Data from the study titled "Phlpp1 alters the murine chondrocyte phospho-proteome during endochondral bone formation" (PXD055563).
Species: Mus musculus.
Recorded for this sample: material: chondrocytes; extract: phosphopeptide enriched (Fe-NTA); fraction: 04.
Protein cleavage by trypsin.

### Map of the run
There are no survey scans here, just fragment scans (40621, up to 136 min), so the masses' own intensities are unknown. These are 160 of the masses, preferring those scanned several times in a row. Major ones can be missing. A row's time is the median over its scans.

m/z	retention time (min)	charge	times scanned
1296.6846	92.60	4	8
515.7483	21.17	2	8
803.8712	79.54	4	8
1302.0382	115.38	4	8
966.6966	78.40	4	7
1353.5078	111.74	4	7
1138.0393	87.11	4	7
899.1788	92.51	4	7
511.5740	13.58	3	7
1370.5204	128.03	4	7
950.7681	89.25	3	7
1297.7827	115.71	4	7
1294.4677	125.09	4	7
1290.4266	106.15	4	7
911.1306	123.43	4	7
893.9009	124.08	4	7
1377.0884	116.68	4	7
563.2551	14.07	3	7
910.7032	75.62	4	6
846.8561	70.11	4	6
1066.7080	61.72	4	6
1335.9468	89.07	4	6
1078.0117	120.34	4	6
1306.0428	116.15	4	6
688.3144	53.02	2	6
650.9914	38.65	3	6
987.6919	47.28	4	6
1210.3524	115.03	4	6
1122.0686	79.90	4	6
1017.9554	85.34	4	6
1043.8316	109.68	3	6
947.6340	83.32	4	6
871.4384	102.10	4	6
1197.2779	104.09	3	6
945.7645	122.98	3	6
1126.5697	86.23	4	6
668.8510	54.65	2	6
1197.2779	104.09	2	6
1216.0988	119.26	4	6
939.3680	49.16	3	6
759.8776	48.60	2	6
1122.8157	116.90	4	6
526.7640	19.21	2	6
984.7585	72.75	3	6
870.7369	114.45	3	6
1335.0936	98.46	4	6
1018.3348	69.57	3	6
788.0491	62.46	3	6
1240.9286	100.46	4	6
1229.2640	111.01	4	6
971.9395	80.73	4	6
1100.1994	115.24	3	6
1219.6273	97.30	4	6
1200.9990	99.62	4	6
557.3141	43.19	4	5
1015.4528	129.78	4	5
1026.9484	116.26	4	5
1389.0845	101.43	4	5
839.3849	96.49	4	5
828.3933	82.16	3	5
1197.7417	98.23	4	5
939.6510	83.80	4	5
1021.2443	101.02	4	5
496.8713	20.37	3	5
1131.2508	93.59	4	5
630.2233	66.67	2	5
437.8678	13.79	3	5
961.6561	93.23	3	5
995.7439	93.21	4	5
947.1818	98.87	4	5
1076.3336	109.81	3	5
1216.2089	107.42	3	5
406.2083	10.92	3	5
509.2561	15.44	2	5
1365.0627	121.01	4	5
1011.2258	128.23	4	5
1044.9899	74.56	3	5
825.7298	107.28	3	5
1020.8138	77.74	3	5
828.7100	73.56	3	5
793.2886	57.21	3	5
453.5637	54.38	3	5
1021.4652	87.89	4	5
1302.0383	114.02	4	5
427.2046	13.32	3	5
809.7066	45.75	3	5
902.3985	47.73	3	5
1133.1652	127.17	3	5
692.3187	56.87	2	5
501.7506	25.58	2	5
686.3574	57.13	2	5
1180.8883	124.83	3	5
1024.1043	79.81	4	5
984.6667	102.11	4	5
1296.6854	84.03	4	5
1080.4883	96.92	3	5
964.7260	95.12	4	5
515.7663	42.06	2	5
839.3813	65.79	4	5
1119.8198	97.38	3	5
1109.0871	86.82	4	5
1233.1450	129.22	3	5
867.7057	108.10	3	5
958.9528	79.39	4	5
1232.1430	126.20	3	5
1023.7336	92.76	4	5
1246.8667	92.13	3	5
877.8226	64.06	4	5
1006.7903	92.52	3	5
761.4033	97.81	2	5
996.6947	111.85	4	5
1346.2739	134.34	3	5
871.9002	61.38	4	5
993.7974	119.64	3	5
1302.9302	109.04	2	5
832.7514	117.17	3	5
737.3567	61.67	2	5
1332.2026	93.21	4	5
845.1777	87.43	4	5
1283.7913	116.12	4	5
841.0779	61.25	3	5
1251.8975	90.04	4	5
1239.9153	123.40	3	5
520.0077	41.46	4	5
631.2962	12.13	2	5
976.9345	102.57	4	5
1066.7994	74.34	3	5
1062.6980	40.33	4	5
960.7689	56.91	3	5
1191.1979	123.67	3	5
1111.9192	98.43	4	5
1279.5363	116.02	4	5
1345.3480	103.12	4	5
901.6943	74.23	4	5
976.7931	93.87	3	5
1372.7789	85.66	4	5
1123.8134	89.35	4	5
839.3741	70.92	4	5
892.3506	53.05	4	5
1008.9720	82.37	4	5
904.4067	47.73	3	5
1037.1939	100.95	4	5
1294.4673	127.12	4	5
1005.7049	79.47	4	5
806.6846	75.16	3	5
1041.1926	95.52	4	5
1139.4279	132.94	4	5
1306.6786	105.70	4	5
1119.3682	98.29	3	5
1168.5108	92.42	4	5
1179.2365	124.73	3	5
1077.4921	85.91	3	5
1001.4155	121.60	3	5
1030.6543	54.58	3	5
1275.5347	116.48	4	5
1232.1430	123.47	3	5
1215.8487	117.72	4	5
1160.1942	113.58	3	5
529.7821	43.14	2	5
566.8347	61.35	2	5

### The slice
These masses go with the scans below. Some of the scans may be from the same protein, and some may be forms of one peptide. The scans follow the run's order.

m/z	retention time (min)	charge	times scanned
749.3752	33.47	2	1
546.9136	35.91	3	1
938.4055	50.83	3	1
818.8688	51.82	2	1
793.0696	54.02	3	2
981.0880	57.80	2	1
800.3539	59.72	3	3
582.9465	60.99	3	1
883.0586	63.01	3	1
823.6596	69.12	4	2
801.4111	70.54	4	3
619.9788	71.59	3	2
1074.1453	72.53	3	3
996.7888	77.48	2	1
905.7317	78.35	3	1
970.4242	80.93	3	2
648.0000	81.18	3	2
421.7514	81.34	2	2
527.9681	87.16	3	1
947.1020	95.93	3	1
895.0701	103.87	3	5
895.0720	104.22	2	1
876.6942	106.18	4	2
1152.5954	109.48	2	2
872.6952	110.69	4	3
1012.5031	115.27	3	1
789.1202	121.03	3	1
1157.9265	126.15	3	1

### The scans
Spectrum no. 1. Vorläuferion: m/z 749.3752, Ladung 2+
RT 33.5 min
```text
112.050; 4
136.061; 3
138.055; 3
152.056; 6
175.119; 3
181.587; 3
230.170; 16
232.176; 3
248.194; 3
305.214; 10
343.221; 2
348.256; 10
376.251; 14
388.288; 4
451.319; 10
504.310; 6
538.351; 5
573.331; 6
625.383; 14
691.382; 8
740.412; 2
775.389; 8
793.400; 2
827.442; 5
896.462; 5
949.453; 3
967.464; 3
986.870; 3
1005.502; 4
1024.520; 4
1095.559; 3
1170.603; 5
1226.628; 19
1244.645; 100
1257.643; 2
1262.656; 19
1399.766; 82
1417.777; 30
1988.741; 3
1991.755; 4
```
Best match: [+304.2071]-AQS[+79.9663]SDSSK[+304.2071]
Certainty: 0.98
Other contenders: none
Protein: Vacuolar protein sorting-associated protein 51 homolog (Vps51, Q3UVL4)
Fragment matches:
  305.214 intact tag
  348.256 a1
  376.251 b1
  451.319 y1
  504.310 b2
  538.351 y2
  573.331 b3-H3PO4
  625.383 y3
  740.412 y4
  775.389 b5-H3PO4
  827.442 y5
  896.462 y6-H3PO4
  949.453 b7-H3PO4
  1024.520 y7-H3PO4

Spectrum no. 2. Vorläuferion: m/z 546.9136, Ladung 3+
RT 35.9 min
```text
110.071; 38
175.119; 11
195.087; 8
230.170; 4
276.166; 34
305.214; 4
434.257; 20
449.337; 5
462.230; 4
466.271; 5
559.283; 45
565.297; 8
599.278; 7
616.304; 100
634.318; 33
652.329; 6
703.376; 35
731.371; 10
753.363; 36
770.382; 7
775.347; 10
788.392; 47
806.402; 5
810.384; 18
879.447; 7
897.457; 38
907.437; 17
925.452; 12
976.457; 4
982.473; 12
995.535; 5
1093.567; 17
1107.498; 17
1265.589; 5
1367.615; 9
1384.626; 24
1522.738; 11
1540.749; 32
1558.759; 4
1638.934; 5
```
Best match: [+304.2071]-EMS[+79.9663]PGHGPGETR
Certainty: 0.99
Other contenders: none
Protein: Band 4.1-like protein 2 (Epb41l2, O70318)
Fragment matches:
  110.071 immonium H
  175.119 y1
  195.087 int GH
  276.166 y2
  305.214 intact tag
  434.257 b1
  462.230 y4
  559.283 y5
  565.297 b2
  599.278 y6-NH3
  616.304 y6
  634.318 b3-H3PO4
  731.371 b4-H3PO4
  753.363 y7
  788.392 b5-H3PO4
  810.384 y8
  907.437 y9
  925.452 b6-H3PO4
  976.457 y10-H3PO4
  982.473 b7-H3PO4
  1107.498 y11-H3PO4
  1265.589 b10-H3PO4

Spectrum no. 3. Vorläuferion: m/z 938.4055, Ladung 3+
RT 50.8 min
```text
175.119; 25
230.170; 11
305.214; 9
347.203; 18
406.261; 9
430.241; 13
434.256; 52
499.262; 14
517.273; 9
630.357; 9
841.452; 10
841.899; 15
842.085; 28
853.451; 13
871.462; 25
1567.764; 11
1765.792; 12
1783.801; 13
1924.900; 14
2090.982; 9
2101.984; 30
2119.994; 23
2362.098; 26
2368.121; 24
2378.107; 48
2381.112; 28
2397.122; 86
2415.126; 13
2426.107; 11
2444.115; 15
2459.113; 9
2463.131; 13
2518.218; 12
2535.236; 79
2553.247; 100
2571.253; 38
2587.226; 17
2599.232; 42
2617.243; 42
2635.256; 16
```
Best match: [+304.2071]-EPLT[+79.9663]M[+15.9949]HSDREDDTASIST[+79.9663]ATR
Certainty: 0.40
Other contenders: [+304.2071]-EPLTM[+15.9949]HS[+79.9663]DREDDTASIST[+79.9663]ATR (prob. 0.15); [+304.2071]-EPLTM[+15.9949]HSDREDDTAS[+79.9663]IST[+79.9663]ATR (prob. 0.15); [+304.2071]-EPLTM[+15.9949]HSDREDDT[+79.9663]ASIST[+79.9663]ATR (prob. 0.10); something unlisted (prob. 0.20)
Positional isomers that this scan does not fully resolve.
Protein: Kin of IRRE-like protein 1 (Kirrel1, Q80W68), if the peptide is right
Fragment matches, assuming the first:
  175.119 y1
  305.214 intact tag
  347.203 y3
  406.261 a1
  430.241 y4-H3PO4
  434.256 b1
  517.273 y5-H3PO4
  630.357 y6-H3PO4

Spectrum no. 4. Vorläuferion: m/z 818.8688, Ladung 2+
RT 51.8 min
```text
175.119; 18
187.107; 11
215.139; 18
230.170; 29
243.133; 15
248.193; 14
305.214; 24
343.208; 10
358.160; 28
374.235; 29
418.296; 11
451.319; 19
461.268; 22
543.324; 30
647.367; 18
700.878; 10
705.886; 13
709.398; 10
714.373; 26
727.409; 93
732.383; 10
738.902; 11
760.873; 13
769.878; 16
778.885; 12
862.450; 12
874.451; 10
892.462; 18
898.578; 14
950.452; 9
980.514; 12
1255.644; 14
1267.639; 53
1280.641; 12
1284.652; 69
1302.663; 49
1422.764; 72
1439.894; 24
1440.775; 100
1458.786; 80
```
Best match: [+304.2071]-S[+79.9663]SPSS[+79.9663]PSPTLGR
Certainty: 0.40
Other contenders: [+304.2071]-S[+79.9663]SPSSPS[+79.9663]PTLGR (prob. 0.20); [+304.2071]-SS[+79.9663]PSS[+79.9663]PSPTLGR (prob. 0.15); [+304.2071]-SS[+79.9663]PSSPS[+79.9663]PTLGR (prob. 0.05); something unlisted (prob. 0.20)
Positional isomers that this scan does not fully resolve.
Protein: Transmembrane protein 245 (Tmem245, B1AZA5), if the peptide is right
Fragment matches, assuming the first:
  175.119 y1
  305.214 intact tag
  461.268 b2-H3PO4
  543.324 y5
  709.398 y7-H2O
  727.409 y7
  769.878 p-H3PO4^2
  980.514 y10-H3PO4

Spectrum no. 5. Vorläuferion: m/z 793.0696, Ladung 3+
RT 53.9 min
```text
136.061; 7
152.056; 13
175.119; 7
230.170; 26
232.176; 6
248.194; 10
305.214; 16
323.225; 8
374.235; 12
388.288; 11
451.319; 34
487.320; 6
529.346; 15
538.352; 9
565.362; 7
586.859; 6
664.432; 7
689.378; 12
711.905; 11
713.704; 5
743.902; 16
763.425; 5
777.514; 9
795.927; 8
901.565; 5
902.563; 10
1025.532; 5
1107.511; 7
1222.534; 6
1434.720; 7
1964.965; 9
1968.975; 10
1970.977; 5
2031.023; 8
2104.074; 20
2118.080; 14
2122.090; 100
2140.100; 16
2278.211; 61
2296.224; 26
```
Best match: [+304.2071]-S[+79.9663]LSDSESDDSK[+304.2071]SK[+304.2071]
Certainty: 0.90
Other contenders: [+304.2071]-SLS[+79.9663]DSESDDSK[+304.2071]SK[+304.2071] (prob. 0.10)
Positional isomers that this scan does not fully resolve.
Protein: Chromobox protein homolog 3 (Cbx3, P23198)
Fragment matches, assuming the first:
  305.214 intact tag
  451.319 y1
  487.320 b2-H3PO4
  529.346 y4^2
  538.352 y2
  586.859 y5^2
  689.378 b4-H3PO4
  743.902 y8-NH3^2
  795.927 y9^2
  1107.511 b8-H3PO4
  1222.534 b9-H3PO4

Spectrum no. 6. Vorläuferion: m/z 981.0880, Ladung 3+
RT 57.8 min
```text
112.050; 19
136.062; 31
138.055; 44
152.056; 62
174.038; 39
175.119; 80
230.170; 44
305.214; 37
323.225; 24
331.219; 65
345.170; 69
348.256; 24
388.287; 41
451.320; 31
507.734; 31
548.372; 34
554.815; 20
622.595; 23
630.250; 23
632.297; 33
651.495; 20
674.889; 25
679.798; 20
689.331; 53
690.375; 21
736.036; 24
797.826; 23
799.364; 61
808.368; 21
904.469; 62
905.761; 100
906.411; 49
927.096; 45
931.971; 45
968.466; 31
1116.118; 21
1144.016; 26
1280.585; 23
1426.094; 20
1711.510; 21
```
Best match: [+304.2071]-SM[+15.9949]SQVDVDS[+79.9663]GIENM[+15.9949]EVDENDRR
Certainty: 0.45
Other contenders: [+304.2071]-S[+79.9663]M[+15.9949]SQVDVDSGIENM[+15.9949]EVDENDRR (prob. 0.10); something unlisted (prob. 0.45)
Positional isomers that this scan does not fully resolve.
Protein: Ubiquitin conjugation factor E4 B (Ube4b, Q9ES00), if the peptide is right
Fragment matches, assuming the first:
  175.119 y1
  305.214 intact tag
  331.219 y2
  345.170 y5^2
  507.734 y8-H2O^2
  689.331 y5
  690.375 b4-CH4SO
  904.469 b6-CH4SO
  968.466 b6

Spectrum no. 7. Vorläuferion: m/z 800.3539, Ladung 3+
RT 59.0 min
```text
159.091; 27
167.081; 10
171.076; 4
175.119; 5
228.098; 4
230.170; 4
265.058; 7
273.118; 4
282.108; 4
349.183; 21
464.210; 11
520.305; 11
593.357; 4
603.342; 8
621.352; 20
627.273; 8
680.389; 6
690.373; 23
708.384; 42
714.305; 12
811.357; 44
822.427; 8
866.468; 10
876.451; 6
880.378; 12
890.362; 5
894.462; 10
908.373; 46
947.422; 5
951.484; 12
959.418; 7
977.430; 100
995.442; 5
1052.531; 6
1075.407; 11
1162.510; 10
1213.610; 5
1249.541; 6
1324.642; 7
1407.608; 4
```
Best match: [+304.2071]-GGTTSWGTSGQPS[+79.9663]PSYDSSR
Certainty: 0.99
Other contenders: none
Protein: Transcription factor 12 (Tcf12, Q61286)
Fragment matches:
  159.091 immonium W
  175.119 y1
  265.058 int PS[+79.9663]
  273.118 int SGQ
  349.183 y3
  464.210 y4
  520.305 b3
  593.357 a4
  603.342 b4-H2O
  621.352 b4
  627.273 y5
  680.389 a5
  690.373 b5-H2O
  708.384 b5
  714.305 y6
  811.357 y7
  866.468 a6
  876.451 b6-H2O
  880.378 y8-H3PO4
  894.462 b6
  951.484 b7
  977.430 y9-H3PO4
  1052.531 b8
  1075.407 y9
  1162.510 y11-H3PO4
  1249.541 y12-H3PO4
  1324.642 b11
  1407.608 y14-H3PO4

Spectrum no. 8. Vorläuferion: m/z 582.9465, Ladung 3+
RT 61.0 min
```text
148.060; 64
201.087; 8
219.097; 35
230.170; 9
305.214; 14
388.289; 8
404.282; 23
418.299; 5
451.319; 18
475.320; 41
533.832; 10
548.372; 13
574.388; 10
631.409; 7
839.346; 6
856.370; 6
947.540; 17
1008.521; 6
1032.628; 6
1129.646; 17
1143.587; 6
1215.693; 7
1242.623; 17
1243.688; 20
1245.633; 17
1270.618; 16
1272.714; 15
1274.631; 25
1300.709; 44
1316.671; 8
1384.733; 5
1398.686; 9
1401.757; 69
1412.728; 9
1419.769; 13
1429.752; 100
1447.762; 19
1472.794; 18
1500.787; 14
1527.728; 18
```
Best match: unassigned

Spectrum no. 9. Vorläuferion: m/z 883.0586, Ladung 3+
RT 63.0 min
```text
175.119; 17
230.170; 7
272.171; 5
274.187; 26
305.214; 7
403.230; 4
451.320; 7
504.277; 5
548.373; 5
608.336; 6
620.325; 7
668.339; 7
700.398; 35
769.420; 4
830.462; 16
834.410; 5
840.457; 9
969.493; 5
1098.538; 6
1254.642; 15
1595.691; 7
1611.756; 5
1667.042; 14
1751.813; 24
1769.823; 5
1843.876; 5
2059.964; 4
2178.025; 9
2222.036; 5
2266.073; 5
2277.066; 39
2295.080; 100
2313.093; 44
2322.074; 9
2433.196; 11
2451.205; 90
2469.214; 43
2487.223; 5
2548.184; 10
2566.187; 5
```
Best match: [+304.2071]-S[+79.9663]FSASQSTDREEAS[+79.9663]PVTEVR
Certainty: 0.60
Other contenders: [+304.2071]-SFS[+79.9663]ASQSTDREEAS[+79.9663]PVTEVR (prob. 0.30); [+304.2071]-SFSAS[+79.9663]QSTDREEAS[+79.9663]PVTEVR (prob. 0.05)
Positional isomers that this scan does not fully resolve.
Protein: Zinc finger and BTB domain containing 21 (Zbtb21, E9Q444)
Fragment matches, assuming the first:
  175.119 y1
  274.187 y2
  305.214 intact tag
  403.230 y3
  504.277 y4
  608.336 b3-H3PO4
  700.398 y6
  769.420 y7-H3PO4
  840.457 y8-H3PO4
  969.493 y9-H3PO4
  1098.538 y10-H3PO4
  1254.642 y11-H3PO4
  1611.756 b12-H3PO4
  1843.876 y17-H3PO4

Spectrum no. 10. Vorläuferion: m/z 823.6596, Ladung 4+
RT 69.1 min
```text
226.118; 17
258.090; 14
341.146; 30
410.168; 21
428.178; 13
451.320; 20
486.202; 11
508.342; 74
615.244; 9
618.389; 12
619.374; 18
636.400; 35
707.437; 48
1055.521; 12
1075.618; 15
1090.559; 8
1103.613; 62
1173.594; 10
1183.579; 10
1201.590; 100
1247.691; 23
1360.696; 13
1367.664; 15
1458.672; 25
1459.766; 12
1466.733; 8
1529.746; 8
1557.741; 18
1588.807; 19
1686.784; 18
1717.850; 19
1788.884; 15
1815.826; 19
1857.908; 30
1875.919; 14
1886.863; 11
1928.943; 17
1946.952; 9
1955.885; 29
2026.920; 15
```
Best match: [+304.2071]-RISSS[+79.9663]SAQPC[+57.0215]VEEASAPQDSLAQGK[+304.2071]
Certainty: 0.35
Other contenders: [+304.2071]-RISS[+79.9663]SSAQPC[+57.0215]VEEASAPQDSLAQGK[+304.2071] (prob. 0.25); [+304.2071]-RIS[+79.9663]SSSAQPC[+57.0215]VEEASAPQDSLAQGK[+304.2071] (prob. 0.20); [+304.2071]-RISSSS[+79.9663]AQPC[+57.0215]VEEASAPQDSLAQGK[+304.2071] (prob. 0.15)
Positional isomers that this scan does not fully resolve.
Protein: Probable helicase with zinc finger domain (Helz, Q6DFV5)
Fragment matches, assuming the first:
  226.118 int QP
  258.090 int PC[+57.0215]
  341.146 int PQD
  428.178 int PQDS
  451.320 y1
  486.202 int PC[+57.0215]VE
  508.342 y2
  615.244 int PC[+57.0215]VEE
  618.389 y3-H2O
  619.374 y3-NH3
  636.400 y3
  707.437 y4
  1055.521 b7-H2O
  1103.613 b8-H3PO4
  1173.594 a8
  1183.579 b8-H2O
  1201.590 b8
  1247.691 y9
  1360.696 b10-H3PO4
  1458.672 b10
  1459.766 b11-H3PO4
  1529.746 a11
  1557.741 b11
  1588.807 b12-H3PO4
  1686.784 b12
  1717.850 b13-H3PO4
  1788.884 b14-H3PO4
  1815.826 b13
  1875.919 b15-H3PO4
  1886.863 b14
  1946.952 b16-H3PO4
  1955.885 b15-H2O
  2026.920 b16-H2O

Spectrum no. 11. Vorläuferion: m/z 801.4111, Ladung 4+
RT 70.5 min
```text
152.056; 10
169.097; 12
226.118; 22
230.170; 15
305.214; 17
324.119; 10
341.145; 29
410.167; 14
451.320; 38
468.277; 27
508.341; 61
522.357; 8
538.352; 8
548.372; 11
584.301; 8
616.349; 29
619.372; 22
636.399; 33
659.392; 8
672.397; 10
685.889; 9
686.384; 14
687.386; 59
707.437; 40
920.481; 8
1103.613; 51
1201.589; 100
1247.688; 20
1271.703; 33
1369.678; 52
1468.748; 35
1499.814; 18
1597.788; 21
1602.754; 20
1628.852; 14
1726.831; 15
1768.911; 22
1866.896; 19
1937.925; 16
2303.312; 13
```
Best match: [+304.2071]-RISSSSAQPC[+47.9847]VEEASAPQDSLAQGK[+304.2071]
Certainty: 0.35
Other contenders: something unlisted (prob. 0.65)
Protein: Probable helicase with zinc finger domain (Helz, Q6DFV5), if the peptide is right
Fragment matches:
  169.097 int AP
  226.118 int QP
  305.214 intact tag
  341.145 int PQD
  451.320 y1
  508.341 y2
  619.372 y3-NH3
  636.399 y3
  707.437 y4
  1103.613 b8-H2O
  1247.688 y9
  1369.678 b10
  1468.748 b11
  1597.788 b12
  1726.831 b13
  1866.896 b15-H2O
  1937.925 b16-H2O

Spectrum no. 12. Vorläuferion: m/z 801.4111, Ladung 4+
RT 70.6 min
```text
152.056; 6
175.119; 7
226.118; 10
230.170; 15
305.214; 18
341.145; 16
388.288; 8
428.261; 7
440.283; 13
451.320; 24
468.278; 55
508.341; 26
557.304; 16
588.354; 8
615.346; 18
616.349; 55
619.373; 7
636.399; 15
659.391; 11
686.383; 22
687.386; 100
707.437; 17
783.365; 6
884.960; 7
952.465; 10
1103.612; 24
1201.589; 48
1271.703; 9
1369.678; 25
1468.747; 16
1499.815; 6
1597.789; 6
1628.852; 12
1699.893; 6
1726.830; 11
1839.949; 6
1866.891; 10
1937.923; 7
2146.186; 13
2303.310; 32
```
Best match: [+304.2071]-RISSSSAQPC[+47.9847]VEEASAPQDSLAQGK[+304.2071]
Certainty: 0.35
Other contenders: something unlisted (prob. 0.65)
Protein: Probable helicase with zinc finger domain (Helz, Q6DFV5), if the peptide is right
Fragment matches:
  305.214 intact tag
  341.145 int PQD
  451.320 y1
  508.341 y2
  615.346 y9-H2O^2
  619.373 y3-NH3
  636.399 y3
  707.437 y4
  1103.612 b8-H2O
  1369.678 b10
  1468.747 b11
  1597.789 b12
  1726.830 b13
  1866.891 b15-H2O
  1937.923 b16-H2O

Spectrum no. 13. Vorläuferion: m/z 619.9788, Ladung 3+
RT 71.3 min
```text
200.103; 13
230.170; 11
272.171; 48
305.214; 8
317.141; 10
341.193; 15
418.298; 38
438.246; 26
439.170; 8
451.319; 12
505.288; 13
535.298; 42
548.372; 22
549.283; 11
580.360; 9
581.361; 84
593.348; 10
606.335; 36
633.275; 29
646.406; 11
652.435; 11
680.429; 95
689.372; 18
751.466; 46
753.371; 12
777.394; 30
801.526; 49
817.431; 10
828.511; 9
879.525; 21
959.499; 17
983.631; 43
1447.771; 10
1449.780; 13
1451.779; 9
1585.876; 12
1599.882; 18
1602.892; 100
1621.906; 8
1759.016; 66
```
Best match: [+304.2071]-LYVAQQM[+15.9949]APPS[+79.9663]PR
Certainty: 0.99
Other contenders: none
Protein: RNA-binding motif, single-stranded-interacting protein 2 (Rbms2, Q8VC70)
Fragment matches:
  200.103 int AQ
  272.171 y2
  305.214 intact tag
  317.141 y5^2
  341.193 y3-H3PO4
  418.298 b1
  438.246 y4-H3PO4
  439.170 y3
  535.298 y5-H3PO4
  581.361 b2
  606.335 y6-H3PO4
  633.275 y5
  652.435 a3
  680.429 b3
  751.466 b4
  753.371 y7-H3PO4
  879.525 b5

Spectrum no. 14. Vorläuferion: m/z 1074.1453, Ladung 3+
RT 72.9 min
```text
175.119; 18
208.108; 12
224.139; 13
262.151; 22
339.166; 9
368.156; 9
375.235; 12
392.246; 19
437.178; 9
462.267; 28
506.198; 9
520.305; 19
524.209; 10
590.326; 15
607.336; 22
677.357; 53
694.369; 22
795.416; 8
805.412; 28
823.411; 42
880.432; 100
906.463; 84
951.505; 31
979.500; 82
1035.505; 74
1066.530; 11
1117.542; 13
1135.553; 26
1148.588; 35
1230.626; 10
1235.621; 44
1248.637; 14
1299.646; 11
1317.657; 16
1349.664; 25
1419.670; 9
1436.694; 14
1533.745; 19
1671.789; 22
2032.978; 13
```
Best match: [+304.2071]-SQSSEGVSS[+79.9663]LSSS[+79.9663]PSNSLETQSQSLSR
Certainty: 0.50
Other contenders: [+304.2071]-SQSSEGVSSLSS[+79.9663]S[+79.9663]PSNSLETQSQSLSR (prob. 0.15); [+304.2071]-SQSSEGVSS[+79.9663]LSS[+79.9663]SPSNSLETQSQSLSR (prob. 0.10); [+304.2071]-SQSSEGVSS[+79.9663]LS[+79.9663]SSPSNSLETQSQSLSR (prob. 0.10); something unlisted (prob. 0.15)
Positional isomers that this scan does not fully resolve.
Protein: Ubiquitin conjugation factor E4 B (Ube4b, Q9ES00)
Fragment matches, assuming the first:
  175.119 y1
  262.151 y2
  375.235 y3
  392.246 b1
  462.267 y4
  520.305 b2
  590.326 y5
  607.336 b3
  677.357 y6
  694.369 b4
  795.416 a5
  805.412 y7
  823.411 b5
  880.432 b6
  906.463 y8
  951.505 a7
  979.500 b7
  1035.505 y9
  1066.530 b8
  1135.553 b9-H3PO4
  1148.588 y10
  1235.621 y11
  1248.637 b10-H3PO4
  1349.664 y12
  1419.670 y13-NH3
  1436.694 y13
  1533.745 y14

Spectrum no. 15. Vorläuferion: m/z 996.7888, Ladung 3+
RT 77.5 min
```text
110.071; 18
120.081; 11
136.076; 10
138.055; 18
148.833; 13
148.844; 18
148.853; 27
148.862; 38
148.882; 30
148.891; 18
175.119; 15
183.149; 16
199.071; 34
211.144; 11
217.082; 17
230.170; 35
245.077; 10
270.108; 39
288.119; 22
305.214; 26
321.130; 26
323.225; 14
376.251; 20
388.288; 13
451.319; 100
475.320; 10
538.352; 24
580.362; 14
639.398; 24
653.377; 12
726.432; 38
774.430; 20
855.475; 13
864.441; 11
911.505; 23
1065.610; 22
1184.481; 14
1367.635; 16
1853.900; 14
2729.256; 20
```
Best match: unassigned

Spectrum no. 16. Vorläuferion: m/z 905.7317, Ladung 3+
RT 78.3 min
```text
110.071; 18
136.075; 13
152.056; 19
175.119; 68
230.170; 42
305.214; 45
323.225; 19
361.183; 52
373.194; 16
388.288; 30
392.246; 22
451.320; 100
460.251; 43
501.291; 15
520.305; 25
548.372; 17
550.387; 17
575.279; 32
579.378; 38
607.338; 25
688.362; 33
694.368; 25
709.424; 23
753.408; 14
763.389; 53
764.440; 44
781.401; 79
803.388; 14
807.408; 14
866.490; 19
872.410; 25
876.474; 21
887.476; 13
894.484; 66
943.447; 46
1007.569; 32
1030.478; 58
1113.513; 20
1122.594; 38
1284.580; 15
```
Best match: [+304.2071]-SQSSSLLDM[+15.9949]GNM[+15.9949]SAS[+79.9663]DLDVADR
Certainty: 0.99
Other contenders: none
Protein: Exocyst complex component 1 (Exoc1, Q8R3S6)
Fragment matches:
  175.119 y1
  305.214 intact tag
  361.183 y3
  392.246 b1
  460.251 y4
  520.305 b2
  575.279 y5
  607.338 b3
  688.362 y6
  694.368 b4
  753.408 a5
  763.389 b5-H2O
  781.401 b5
  803.388 y7
  866.490 a6
  872.410 y8-H3PO4
  876.474 b6-H2O
  894.484 b6
  943.447 y9-H3PO4
  1007.569 b7
  1030.478 y10-H3PO4
  1122.594 b8

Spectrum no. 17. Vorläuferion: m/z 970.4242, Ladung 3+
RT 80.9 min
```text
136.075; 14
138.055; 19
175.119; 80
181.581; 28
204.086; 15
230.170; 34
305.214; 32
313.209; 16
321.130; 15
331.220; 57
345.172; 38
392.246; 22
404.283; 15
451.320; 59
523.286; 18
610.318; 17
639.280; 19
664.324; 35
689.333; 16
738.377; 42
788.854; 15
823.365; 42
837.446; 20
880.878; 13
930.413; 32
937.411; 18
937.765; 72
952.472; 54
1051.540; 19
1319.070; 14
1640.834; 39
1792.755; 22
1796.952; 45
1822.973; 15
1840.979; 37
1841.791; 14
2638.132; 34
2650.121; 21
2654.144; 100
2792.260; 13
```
Best match: [+304.2071]-SMSQVDVDS[+79.9663]GIENMEVDENDRR
Certainty: 0.99
Other contenders: none
Protein: Ubiquitin conjugation factor E4 B (Ube4b, Q9ES00)
Fragment matches:
  175.119 y1
  305.214 intact tag
  313.209 y2-H2O
  331.220 y2
  345.172 y5^2
  392.246 b1
  523.286 b2
  610.318 b3
  639.280 y10^2
  689.333 y5
  738.377 b4
  788.854 y13^2
  823.365 y14-H3PO4^2
  837.446 b5
  880.878 y15-H3PO4^2
  930.413 y16-H3PO4^2
  937.765 p-H3PO4^3
  952.472 b6
  1051.540 b7

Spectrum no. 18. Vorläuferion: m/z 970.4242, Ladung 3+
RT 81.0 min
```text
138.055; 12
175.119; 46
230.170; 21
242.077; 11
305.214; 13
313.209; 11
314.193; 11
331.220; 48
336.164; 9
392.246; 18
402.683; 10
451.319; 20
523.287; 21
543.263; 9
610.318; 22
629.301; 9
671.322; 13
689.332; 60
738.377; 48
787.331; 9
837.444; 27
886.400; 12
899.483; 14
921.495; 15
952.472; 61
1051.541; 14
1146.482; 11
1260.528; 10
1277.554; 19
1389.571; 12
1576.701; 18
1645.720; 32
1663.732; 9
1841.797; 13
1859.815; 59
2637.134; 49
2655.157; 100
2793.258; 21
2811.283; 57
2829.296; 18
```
The same precursor as scan 17 and at about the same time. The peaks in common include scan 17's b3, b4, b5, b6, b7, y1, y2 and y5.
Best match: [+304.2071]-SMSQVDVDS[+79.9663]GIENMEVDENDRR
Certainty: 0.99
Other contenders: none
Protein: Ubiquitin conjugation factor E4 B (Ube4b, Q9ES00)
Fragment matches:
  175.119 y1
  305.214 intact tag
  313.209 y2-H2O
  314.193 y2-NH3
  331.220 y2
  336.164 y5-H2O^2
  392.246 b1
  402.683 y6^2
  523.287 b2
  543.263 y4-NH3
  610.318 b3
  671.322 y5-H2O
  689.332 y5
  738.377 b4
  787.331 y6-NH3
  837.444 b5
  886.400 y7-NH3
  952.472 b6
  1051.541 b7
  1146.482 y9-NH3
  1260.528 y10-NH3
  1277.554 y10
  1389.571 y11-NH3
  1576.701 y13
  1645.720 y14-H3PO4

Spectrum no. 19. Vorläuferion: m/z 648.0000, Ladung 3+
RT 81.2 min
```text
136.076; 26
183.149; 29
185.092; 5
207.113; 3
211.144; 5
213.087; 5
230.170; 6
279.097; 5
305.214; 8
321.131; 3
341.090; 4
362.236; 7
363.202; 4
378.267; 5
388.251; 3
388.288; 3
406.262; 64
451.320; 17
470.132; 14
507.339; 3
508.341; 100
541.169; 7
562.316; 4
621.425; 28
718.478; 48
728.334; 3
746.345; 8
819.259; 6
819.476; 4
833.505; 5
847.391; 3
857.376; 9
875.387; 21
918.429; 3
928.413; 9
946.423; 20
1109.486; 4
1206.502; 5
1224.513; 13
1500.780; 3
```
Best match: [+304.2071]-TPY[+79.9663]EAYDPIGK[+304.2071]
Certainty: 0.99
Other contenders: none
Protein: Kin of IRRE-like protein 1 (Kirrel1, Q80W68)
Fragment matches:
  136.076 immonium Y
  183.149 int PI-CO
  185.092 int DP-CO
  211.144 int PI
  213.087 int DP
  279.097 int YD
  305.214 intact tag
  341.090 int PY[+79.9663]
  378.267 a1
  406.262 b1
  451.320 y1
  470.132 int PY[+79.9663]E
  508.341 y2
  541.169 int PY[+79.9663]EA
  621.425 y3
  718.478 y4
  728.334 b3-H2O
  746.345 b3
  819.259 int PY[+79.9663]EAYD
  833.505 y5
  847.391 a4
  857.376 b4-H2O
  875.387 b4
  918.429 a5
  928.413 b5-H2O
  946.423 b5
  1109.486 b6
  1206.502 b7-H2O
  1224.513 b7

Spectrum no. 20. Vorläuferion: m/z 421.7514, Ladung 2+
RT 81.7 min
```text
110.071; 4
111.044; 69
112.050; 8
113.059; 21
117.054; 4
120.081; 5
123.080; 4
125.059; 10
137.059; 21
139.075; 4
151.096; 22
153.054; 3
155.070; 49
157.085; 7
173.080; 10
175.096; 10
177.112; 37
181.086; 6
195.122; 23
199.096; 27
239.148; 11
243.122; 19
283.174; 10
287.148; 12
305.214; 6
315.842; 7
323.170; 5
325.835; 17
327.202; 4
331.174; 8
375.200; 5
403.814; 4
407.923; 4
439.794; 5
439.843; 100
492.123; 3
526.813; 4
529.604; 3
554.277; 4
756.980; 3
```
Best match: not identified

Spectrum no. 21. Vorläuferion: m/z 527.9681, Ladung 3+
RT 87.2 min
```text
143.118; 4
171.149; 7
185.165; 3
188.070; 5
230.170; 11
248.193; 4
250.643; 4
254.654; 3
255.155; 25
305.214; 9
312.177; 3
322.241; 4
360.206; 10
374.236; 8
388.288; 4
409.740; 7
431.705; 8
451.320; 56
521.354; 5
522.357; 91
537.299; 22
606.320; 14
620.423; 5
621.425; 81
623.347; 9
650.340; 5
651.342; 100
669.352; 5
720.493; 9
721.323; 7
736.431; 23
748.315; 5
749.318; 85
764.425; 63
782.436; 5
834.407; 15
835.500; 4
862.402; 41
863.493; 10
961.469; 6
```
Best match: [+304.2071]-S[+79.9663]YNLVVAK[+304.2071]
Certainty: 0.99
Other contenders: none
Protein: Band 4.1-like protein 2 (Epb41l2, O70318)
Fragment matches:
  305.214 intact tag
  451.320 y1
  522.357 y2
  537.299 b2-H3PO4
  621.425 y3
  651.342 b3-H3PO4
  720.493 y4
  721.323 a3
  749.318 b3
  764.425 b4-H3PO4
  834.407 a4
  862.402 b4
  863.493 b5-H3PO4
  961.469 b5

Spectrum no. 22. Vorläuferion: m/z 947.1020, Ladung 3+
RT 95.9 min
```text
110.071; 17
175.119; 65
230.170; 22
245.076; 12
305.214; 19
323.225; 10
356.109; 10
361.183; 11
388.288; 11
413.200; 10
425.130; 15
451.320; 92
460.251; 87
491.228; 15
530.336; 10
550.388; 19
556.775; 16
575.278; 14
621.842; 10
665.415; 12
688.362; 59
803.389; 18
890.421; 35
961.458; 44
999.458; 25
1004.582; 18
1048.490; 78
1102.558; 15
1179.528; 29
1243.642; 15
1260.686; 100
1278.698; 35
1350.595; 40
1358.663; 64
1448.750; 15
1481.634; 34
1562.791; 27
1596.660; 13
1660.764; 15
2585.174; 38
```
Best match: [+304.2071]-RS[+79.9663]QSSSLLDMGNMSASDLDVADR
Certainty: 0.45
Other contenders: [+304.2071]-RSQS[+79.9663]SSLLDMGNMSASDLDVADR (prob. 0.30); [+304.2071]-RSQSS[+79.9663]SLLDMGNMSASDLDVADR (prob. 0.10); [+304.2071]-RSQSSS[+79.9663]LLDMGNMSASDLDVADR (prob. 0.10)
Positional isomers that this scan does not fully resolve.
Protein: Exocyst complex component 1 (Exoc1, Q8R3S6)
Fragment matches, assuming the first:
  175.119 y1
  305.214 intact tag
  361.183 y3
  413.200 b4-H2O^2
  460.251 y4
  530.336 b2-H3PO4
  556.775 b7-H2O^2
  575.278 y5
  688.362 y6
  803.389 y7
  890.421 y8
  961.458 y9
  999.458 b6-H2O
  1048.490 y10
  1179.528 y11
  1243.642 b8
  1260.686 b9-H3PO4
  1350.595 y13
  1358.663 b9
  1448.750 b11-H3PO4
  1481.634 y14
  1562.791 b12-H3PO4
  1596.660 y15
  1660.764 b12

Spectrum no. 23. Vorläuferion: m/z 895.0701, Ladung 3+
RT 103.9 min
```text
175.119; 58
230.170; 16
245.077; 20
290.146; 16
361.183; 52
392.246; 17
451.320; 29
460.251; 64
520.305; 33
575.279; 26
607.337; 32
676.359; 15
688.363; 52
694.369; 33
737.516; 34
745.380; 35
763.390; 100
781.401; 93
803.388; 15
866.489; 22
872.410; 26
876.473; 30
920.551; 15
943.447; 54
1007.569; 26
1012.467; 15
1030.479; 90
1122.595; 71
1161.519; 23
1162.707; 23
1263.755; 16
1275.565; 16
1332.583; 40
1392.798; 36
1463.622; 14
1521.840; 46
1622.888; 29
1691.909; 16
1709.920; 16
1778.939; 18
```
Compared with scan 16, the neutral mass is about 31.98 Da lighter. Shared peaks include that scan's b7, b8, y1, y3, y4, y5, y6 and y7.
Best match: [+304.2071]-SQSSSLLDMGNMSAS[+79.9663]DLDVADR
Certainty: 0.99
Other contenders: none
Protein: Exocyst complex component 1 (Exoc1, Q8R3S6)
Fragment matches:
  175.119 y1
  290.146 y2
  361.183 y3
  392.246 b1
  460.251 y4
  520.305 b2
  575.279 y5
  607.337 b3
  676.359 b4-H2O
  688.363 y6
  694.369 b4
  763.390 b5-H2O
  781.401 b5
  803.388 y7
  872.410 y8-H3PO4
  876.473 b6-H2O
  943.447 y9-H3PO4
  1007.569 b7
  1030.479 y10-H3PO4
  1122.595 b8
  1161.519 y11-H3PO4
  1275.565 y12-H3PO4
  1332.583 y13-H3PO4
  1463.622 y14-H3PO4

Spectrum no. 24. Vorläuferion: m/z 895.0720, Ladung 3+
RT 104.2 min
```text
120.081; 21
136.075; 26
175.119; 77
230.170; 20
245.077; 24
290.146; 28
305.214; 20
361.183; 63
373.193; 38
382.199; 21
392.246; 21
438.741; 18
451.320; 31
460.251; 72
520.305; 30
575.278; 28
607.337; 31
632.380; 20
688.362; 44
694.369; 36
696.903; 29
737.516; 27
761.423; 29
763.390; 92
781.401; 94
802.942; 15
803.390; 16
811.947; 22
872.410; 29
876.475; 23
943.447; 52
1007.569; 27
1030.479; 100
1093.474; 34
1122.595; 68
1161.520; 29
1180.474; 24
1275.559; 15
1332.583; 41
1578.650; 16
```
Same precursor as scan 23 and at about the same time. Recurring here: scan 23's b8, y1, y2, y3, y4, y5, y6 and y7.
Best match: [+304.2071]-SQSSSLLDMGNMSAS[+79.9663]DLDVADR
Certainty: 0.99
Other contenders: none
Protein: Exocyst complex component 1 (Exoc1, Q8R3S6)
Fragment matches:
  175.119 y1
  290.146 y2
  305.214 intact tag
  361.183 y3
  392.246 b1
  460.251 y4
  520.305 b2
  575.278 y5
  607.337 b3
  688.362 y6
  694.369 b4
  763.390 b5-H2O
  781.401 b5
  803.390 y7
  872.410 y8-H3PO4
  876.475 b6-H2O
  943.447 y9-H3PO4
  1007.569 b7
  1030.479 y10-H3PO4
  1122.595 b8
  1161.520 y11-H3PO4
  1275.559 y12-H3PO4
  1332.583 y13-H3PO4
  1578.650 y15-H3PO4

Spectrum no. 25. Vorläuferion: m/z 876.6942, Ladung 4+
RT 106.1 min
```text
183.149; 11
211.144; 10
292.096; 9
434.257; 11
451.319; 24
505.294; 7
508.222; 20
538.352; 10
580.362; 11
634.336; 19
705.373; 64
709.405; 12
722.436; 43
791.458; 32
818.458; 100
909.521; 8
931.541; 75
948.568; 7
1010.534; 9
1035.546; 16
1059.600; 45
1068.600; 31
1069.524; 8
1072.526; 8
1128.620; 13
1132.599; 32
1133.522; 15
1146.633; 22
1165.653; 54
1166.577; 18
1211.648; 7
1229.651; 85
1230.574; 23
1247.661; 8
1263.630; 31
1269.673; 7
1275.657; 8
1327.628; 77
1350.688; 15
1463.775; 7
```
Best match: [+304.2071]-EAEALLQSM[+15.9949]GLTTDSPIVPPPM[+15.9949]S[+79.9663]PSSK[+304.2071]
Certainty: 0.99
Other contenders: none
Protein: Cytoplasmic dynein 1 intermediate chain 2 (Dync1i2, O88487)
Fragment matches:
  183.149 int PI-CO
  211.144 int PI
  292.096 int SM[+15.9949]G
  434.257 b1
  451.319 y1
  505.294 b2
  538.352 y2
  634.336 b3
  705.373 b4
  722.436 y4
  791.458 y5-H3PO4
  818.458 b5
  931.541 b6
  1035.546 y7-H3PO4
  1059.600 b7
  1069.524 y7-CH4SO
  1128.620 b8-H2O
  1132.599 y8-H3PO4
  1133.522 y7
  1146.633 b8
  1166.577 y8-CH4SO
  1229.651 y9-H3PO4
  1230.574 y8
  1263.630 y9-CH4SO
  1275.657 b9-H2O
  1327.628 y9
  1350.688 b10
  1463.775 b11

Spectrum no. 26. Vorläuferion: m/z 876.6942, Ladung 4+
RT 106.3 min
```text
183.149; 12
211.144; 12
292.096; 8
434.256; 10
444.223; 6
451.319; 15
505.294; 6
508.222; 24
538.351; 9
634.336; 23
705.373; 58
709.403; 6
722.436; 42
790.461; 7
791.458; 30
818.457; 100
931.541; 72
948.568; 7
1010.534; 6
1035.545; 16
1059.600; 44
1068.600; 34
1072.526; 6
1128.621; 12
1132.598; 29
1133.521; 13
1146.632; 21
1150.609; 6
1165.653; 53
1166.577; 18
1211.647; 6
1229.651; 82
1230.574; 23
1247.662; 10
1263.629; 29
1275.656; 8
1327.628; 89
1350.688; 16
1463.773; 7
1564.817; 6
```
The same precursor as scan 25 and at about the same time. The peaks in common include that scan's b10, b11, y1, y2, y4, y7, y8 and y9.
Best match: [+304.2071]-EAEALLQSM[+15.9949]GLTTDSPIVPPPM[+15.9949]S[+79.9663]PSSK[+304.2071]
Certainty: 0.99
Other contenders: none
Protein: Cytoplasmic dynein 1 intermediate chain 2 (Dync1i2, O88487)
Fragment matches:
  183.149 int PI-CO
  211.144 int PI
  292.096 int SM[+15.9949]G
  434.256 b1
  451.319 y1
  505.294 b2
  538.351 y2
  634.336 b3
  705.373 b4
  722.436 y4
  790.461 a5
  791.458 y5-H3PO4
  818.457 b5
  931.541 b6
  1035.545 y7-H3PO4
  1059.600 b7
  1128.621 b8-H2O
  1132.598 y8-H3PO4
  1133.521 y7
  1146.632 b8
  1166.577 y8-CH4SO
  1229.651 y9-H3PO4
  1230.574 y8
  1263.629 y9-CH4SO
  1275.656 b9-H2O
  1327.628 y9
  1350.688 b10
  1463.773 b11
  1564.817 b12

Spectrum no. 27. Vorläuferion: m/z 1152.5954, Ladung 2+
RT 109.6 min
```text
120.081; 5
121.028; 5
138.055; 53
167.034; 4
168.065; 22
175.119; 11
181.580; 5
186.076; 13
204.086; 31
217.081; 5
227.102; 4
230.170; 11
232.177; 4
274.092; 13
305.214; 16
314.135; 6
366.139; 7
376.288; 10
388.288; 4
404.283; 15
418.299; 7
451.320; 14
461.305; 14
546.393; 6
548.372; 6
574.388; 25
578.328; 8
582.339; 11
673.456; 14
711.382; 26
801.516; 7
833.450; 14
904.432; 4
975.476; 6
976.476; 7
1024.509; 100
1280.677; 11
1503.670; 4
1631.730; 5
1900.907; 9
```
Best match: [+304.2071]-VGLVQYNSDPTDEFFLR
Certainty: 0.99
Other contenders: none
Protein: Collagen alpha-3(VI) chain (Col6a3, E9PWQ3)
Fragment matches:
  120.081 immonium F
  175.119 y1
  217.081 int TD
  305.214 intact tag
  314.135 int DPT
  376.288 a1
  404.283 b1
  461.305 b2
  546.393 a3
  574.388 b3
  582.339 y4
  673.456 b4
  711.382 y5
  801.516 b5
  1024.509 y8
  1280.677 b9
  1503.670 y12
  1631.730 y13
  1900.907 y16

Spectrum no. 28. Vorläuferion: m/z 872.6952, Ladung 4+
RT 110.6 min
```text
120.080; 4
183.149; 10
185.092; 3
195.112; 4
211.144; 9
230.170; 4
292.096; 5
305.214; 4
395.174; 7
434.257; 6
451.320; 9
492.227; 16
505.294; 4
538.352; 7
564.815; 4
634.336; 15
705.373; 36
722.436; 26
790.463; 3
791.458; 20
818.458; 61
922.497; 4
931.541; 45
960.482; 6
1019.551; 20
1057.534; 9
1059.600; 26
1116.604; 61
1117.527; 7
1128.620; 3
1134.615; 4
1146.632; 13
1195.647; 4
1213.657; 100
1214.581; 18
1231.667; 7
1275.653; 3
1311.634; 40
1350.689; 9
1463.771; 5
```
Compared with scan 25, this peptide measures about 16.00 Da lighter. The peaks in common include scan 25's b6, b7, b8, b10, b11, y1, y2 and y4. Moved by the same mass: scan 25's y7 to 1117.527, y8 to 1214.581, y9 to 1311.634.
Best match: [+304.2071]-EAEALLQSM[+15.9949]GLTTDSPIVPPPMS[+79.9663]PSSK[+304.2071]
Certainty: 0.99
Other contenders: none
Protein: Cytoplasmic dynein 1 intermediate chain 2 (Dync1i2, O88487)
Fragment matches:
  183.149 int PI-CO
  185.092 int SP
  195.112 int PP
  211.144 int PI
  292.096 int SM[+15.9949]G
  305.214 intact tag
  434.257 b1
  451.320 y1
  505.294 b2
  538.352 y2
  634.336 b3
  705.373 b4
  722.436 y4
  790.463 a5
  791.458 y5-H3PO4
  818.458 b5
  922.497 y6-H3PO4
  931.541 b6
  1019.551 y7-H3PO4
  1059.600 b7
  1116.604 y8-H3PO4
  1117.527 y7
  1128.620 b8-H2O
  1146.632 b8
  1213.657 y9-H3PO4
  1214.581 y8
  1275.653 b9-H2O
  1311.634 y9
  1350.689 b10
  1463.771 b11

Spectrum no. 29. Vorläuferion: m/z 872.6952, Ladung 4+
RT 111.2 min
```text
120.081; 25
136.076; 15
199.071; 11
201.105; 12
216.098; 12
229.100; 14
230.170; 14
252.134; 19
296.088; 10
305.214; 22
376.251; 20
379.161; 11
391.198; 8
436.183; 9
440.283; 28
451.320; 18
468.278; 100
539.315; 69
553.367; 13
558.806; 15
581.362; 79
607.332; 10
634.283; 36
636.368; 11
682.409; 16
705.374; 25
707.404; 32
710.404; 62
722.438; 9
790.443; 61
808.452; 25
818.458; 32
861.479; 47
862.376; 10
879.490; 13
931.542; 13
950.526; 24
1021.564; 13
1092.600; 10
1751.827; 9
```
Same precursor as scan 28. Shared peaks include that scan's b4, b5, b6, y1 and y4.
Best match: [+304.2071]-EAEALLQSM[+15.9949]GLTTDSPIVPPPMS[+79.9663]PSSK[+304.2071]
Certainty: 0.85
Other contenders: something unlisted (prob. 0.15)
Protein: Cytoplasmic dynein 1 intermediate chain 2 (Dync1i2, O88487)
Fragment matches:
  305.214 intact tag
  451.320 y1
  558.806 y8-H3PO4^2
  607.332 y9-H3PO4^2
  705.374 b4
  722.438 y4
  818.458 b5
  931.542 b6

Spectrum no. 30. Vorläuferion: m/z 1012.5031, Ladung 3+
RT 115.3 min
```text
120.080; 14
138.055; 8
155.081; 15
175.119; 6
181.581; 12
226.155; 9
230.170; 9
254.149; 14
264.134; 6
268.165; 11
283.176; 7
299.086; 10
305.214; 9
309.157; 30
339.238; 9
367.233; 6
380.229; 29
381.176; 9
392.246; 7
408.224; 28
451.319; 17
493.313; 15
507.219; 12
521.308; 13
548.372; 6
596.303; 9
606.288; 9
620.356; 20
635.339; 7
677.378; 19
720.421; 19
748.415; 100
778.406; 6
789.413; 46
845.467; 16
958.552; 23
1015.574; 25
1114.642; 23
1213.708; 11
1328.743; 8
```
Best match: [+304.2071]-SLDGAPIGVVDQS[+79.9663]PPGEGSVPGPGVISY
Certainty: 0.75
Other contenders: [+304.2071]-SLDGAPIGVVDQSPPGEGS[+79.9663]VPGPGVISY (prob. 0.15)
Positional isomers that this scan does not fully resolve.
Protein: Band 4.1-like protein 2 (Epb41l2, O70318)
Fragment matches, assuming the first:
  155.081 int PG
  254.149 int VPG
  268.165 int PIG
  305.214 intact tag
  309.157 int PGPG
  367.233 int PIGV
  381.176 int PPGE
  392.246 b1
  408.224 int PGPGV
  521.308 int PGPGVI
  620.356 b3
  635.339 y6
  677.378 b4
  720.421 a5
  748.415 b5
  789.413 y8
  845.467 b6
  958.552 b7
  1015.574 b8
  1114.642 b9
  1213.708 b10
  1328.743 b11

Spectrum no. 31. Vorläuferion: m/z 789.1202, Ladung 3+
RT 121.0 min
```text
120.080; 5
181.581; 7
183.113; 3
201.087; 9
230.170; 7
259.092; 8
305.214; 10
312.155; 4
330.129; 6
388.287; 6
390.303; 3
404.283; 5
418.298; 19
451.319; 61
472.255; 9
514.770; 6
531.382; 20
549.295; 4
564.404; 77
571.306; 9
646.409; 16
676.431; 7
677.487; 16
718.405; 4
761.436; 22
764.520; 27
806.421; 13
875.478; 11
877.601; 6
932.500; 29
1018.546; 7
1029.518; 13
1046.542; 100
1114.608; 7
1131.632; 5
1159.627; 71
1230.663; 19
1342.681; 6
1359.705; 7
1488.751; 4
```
Best match: [+304.2071]-LLDDNGNIAEELSILK[+304.2071]
Certainty: 0.99
Other contenders: none
Protein: Selenoprotein F (Selenof, Q9ERR7)
Fragment matches:
  201.087 int AE
  259.092 int EE
  305.214 intact tag
  330.129 int AEE
  390.303 a1
  418.298 b1
  451.319 y1
  531.382 b2
  564.404 y2
  646.409 b3
  677.487 y3
  761.436 b4
  764.520 y4
  875.478 b5
  877.601 y5
  932.500 b6
  1018.546 a7
  1029.518 b7-NH3
  1046.542 b7
  1131.632 a8
  1159.627 b8
  1230.663 b9
  1342.681 b10-NH3
  1359.705 b10
  1488.751 b11

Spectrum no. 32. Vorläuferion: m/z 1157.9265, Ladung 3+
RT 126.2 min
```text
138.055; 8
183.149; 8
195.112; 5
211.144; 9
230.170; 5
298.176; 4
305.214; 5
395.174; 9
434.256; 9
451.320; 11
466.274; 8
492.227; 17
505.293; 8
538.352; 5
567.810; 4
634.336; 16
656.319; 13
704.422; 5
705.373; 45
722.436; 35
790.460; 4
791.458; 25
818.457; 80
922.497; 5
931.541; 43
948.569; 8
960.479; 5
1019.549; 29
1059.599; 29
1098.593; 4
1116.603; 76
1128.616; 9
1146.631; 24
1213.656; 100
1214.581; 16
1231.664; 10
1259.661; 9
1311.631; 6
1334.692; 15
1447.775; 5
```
Compared with scan 28, this peptide measures about 15.99 Da lighter. Shared peaks include scan 28's b6, b7, b8, y1, y2, y4, y8 and y9. Shifted by that mass: scan 28's b10 to 1334.692, b11 to 1447.775.
Best match: [+304.2071]-EAEALLQSMGLTTDSPIVPPPMS[+79.9663]PSSK[+304.2071]
Certainty: 0.99
Other contenders: none
Protein: Cytoplasmic dynein 1 intermediate chain 2 (Dync1i2, O88487)
Fragment matches:
  183.149 int PI-CO
  195.112 int PP
  211.144 int PI
  298.176 int SPI
  305.214 intact tag
  434.256 b1
  451.320 y1
  505.293 b2
  538.352 y2
  634.336 b3
  656.319 y9^2
  704.422 y4-H2O
  705.373 b4
  722.436 y4
  790.460 a5
  791.458 y5-H3PO4
  818.457 b5
  922.497 y6-H3PO4
  931.541 b6
  1019.549 y7-H3PO4
  1059.599 b7
  1116.603 y8-H3PO4
  1128.616 b8-H2O
  1146.631 b8
  1213.656 y9-H3PO4
  1214.581 y8
  1259.661 b9-H2O
  1311.631 y9
  1334.692 b10
  1447.775 b11

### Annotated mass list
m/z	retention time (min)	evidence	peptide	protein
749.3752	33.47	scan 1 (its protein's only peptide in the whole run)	[+304.2071]-AQS[+79.9663]SDSSK[+304.2071]	Vps51 (rests on one peptide)
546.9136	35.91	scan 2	[+304.2071]-EMS[+79.9663]PGHGPGETR	Epb41l2
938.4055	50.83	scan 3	[+304.2071]-EPLT[+79.9663]M[+15.9949]HSDREDDTASIST[+79.9663]ATR (only a guess)	Kirrel1, if the peptide is right
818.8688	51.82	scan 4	[+304.2071]-S[+79.9663]SPSS[+79.9663]PSPTLGR (only a guess)	Tmem245, if the peptide is right
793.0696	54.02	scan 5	[+304.2071]-S[+79.9663]LSDSESDDSK[+304.2071]SK[+304.2071] (site uncertain)	Cbx3
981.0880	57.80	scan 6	[+304.2071]-SM[+15.9949]SQVDVDS[+79.9663]GIENM[+15.9949]EVDENDRR (only a guess)	Ube4b, if the peptide is right
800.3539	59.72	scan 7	[+304.2071]-GGTTSWGTSGQPS[+79.9663]PSYDSSR	Tcf12
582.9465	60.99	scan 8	unlabelled	-
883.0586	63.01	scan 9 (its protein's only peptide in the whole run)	[+304.2071]-S[+79.9663]FSASQSTDREEAS[+79.9663]PVTEVR (site uncertain)	Zbtb21 (rests on one peptide)
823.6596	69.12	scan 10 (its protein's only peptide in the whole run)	[+304.2071]-RISSS[+79.9663]SAQPC[+57.0215]VEEASAPQDSLAQGK[+304.2071] (site uncertain)	Helz (rests on one peptide)
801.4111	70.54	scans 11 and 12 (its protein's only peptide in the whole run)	[+304.2071]-RISSSSAQPC[+47.9847]VEEASAPQDSLAQGK[+304.2071] (only a guess)	Helz, if the peptide is right (rests on one peptide)
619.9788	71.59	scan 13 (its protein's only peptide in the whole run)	[+304.2071]-LYVAQQM[+15.9949]APPS[+79.9663]PR	Rbms2 (rests on one peptide)
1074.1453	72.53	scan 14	[+304.2071]-SQSSEGVSS[+79.9663]LSSS[+79.9663]PSNSLETQSQSLSR (site uncertain)	Ube4b
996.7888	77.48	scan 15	unlabelled	-
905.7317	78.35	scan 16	[+304.2071]-SQSSSLLDM[+15.9949]GNM[+15.9949]SAS[+79.9663]DLDVADR	Exoc1
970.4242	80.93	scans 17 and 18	[+304.2071]-SMSQVDVDS[+79.9663]GIENMEVDENDRR	Ube4b
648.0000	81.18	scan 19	[+304.2071]-TPY[+79.9663]EAYDPIGK[+304.2071]	Kirrel1
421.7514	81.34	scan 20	unlabelled	-
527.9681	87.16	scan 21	[+304.2071]-S[+79.9663]YNLVVAK[+304.2071]	Epb41l2
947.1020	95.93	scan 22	[+304.2071]-RS[+79.9663]QSSSLLDMGNMSASDLDVADR (site uncertain)	Exoc1
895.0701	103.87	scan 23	[+304.2071]-SQSSSLLDMGNMSAS[+79.9663]DLDVADR	Exoc1
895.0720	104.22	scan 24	[+304.2071]-SQSSSLLDMGNMSAS[+79.9663]DLDVADR	Exoc1
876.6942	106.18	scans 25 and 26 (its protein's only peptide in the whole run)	[+304.2071]-EAEALLQSM[+15.9949]GLTTDSPIVPPPM[+15.9949]S[+79.9663]PSSK[+304.2071]	Dync1i2 (rests on one peptide)
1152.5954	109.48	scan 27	[+304.2071]-VGLVQYNSDPTDEFFLR	Col6a3
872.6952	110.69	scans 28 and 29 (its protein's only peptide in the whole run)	[+304.2071]-EAEALLQSM[+15.9949]GLTTDSPIVPPPMS[+79.9663]PSSK[+304.2071]	Dync1i2 (rests on one peptide)
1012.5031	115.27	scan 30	[+304.2071]-SLDGAPIGVVDQS[+79.9663]PPGEGSVPGPGVISY (site uncertain)	Epb41l2
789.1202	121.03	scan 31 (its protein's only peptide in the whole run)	[+304.2071]-LLDDNGNIAEELSILK[+304.2071]	Selenof (rests on one peptide)
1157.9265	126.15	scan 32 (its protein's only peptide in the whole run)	[+304.2071]-EAEALLQSMGLTTDSPIVPPPMS[+79.9663]PSSK[+304.2071]	Dync1i2 (rests on one peptide)

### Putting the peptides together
- Scans 2, 21 and 30: 3 peptides of Band 4.1-like protein 2 (Epb41l2, O70318). These scans cover residues 86-93, 543-570 and 696-707 of its 988 residues.
- Scans 14, 17 and 18: 2 peptides of Ubiquitin conjugation factor E4 B (Ube4b, Q9ES00). These scans cover residues 76-102 and 116-137 of its 1173 residues. Scan 6 may belong here too.
- Scans 16, 22, 23 and 24: 2 peptides of Exocyst complex component 1 (Exoc1, Q8R3S6). These scans cover residues 486-508 of its 894 residues.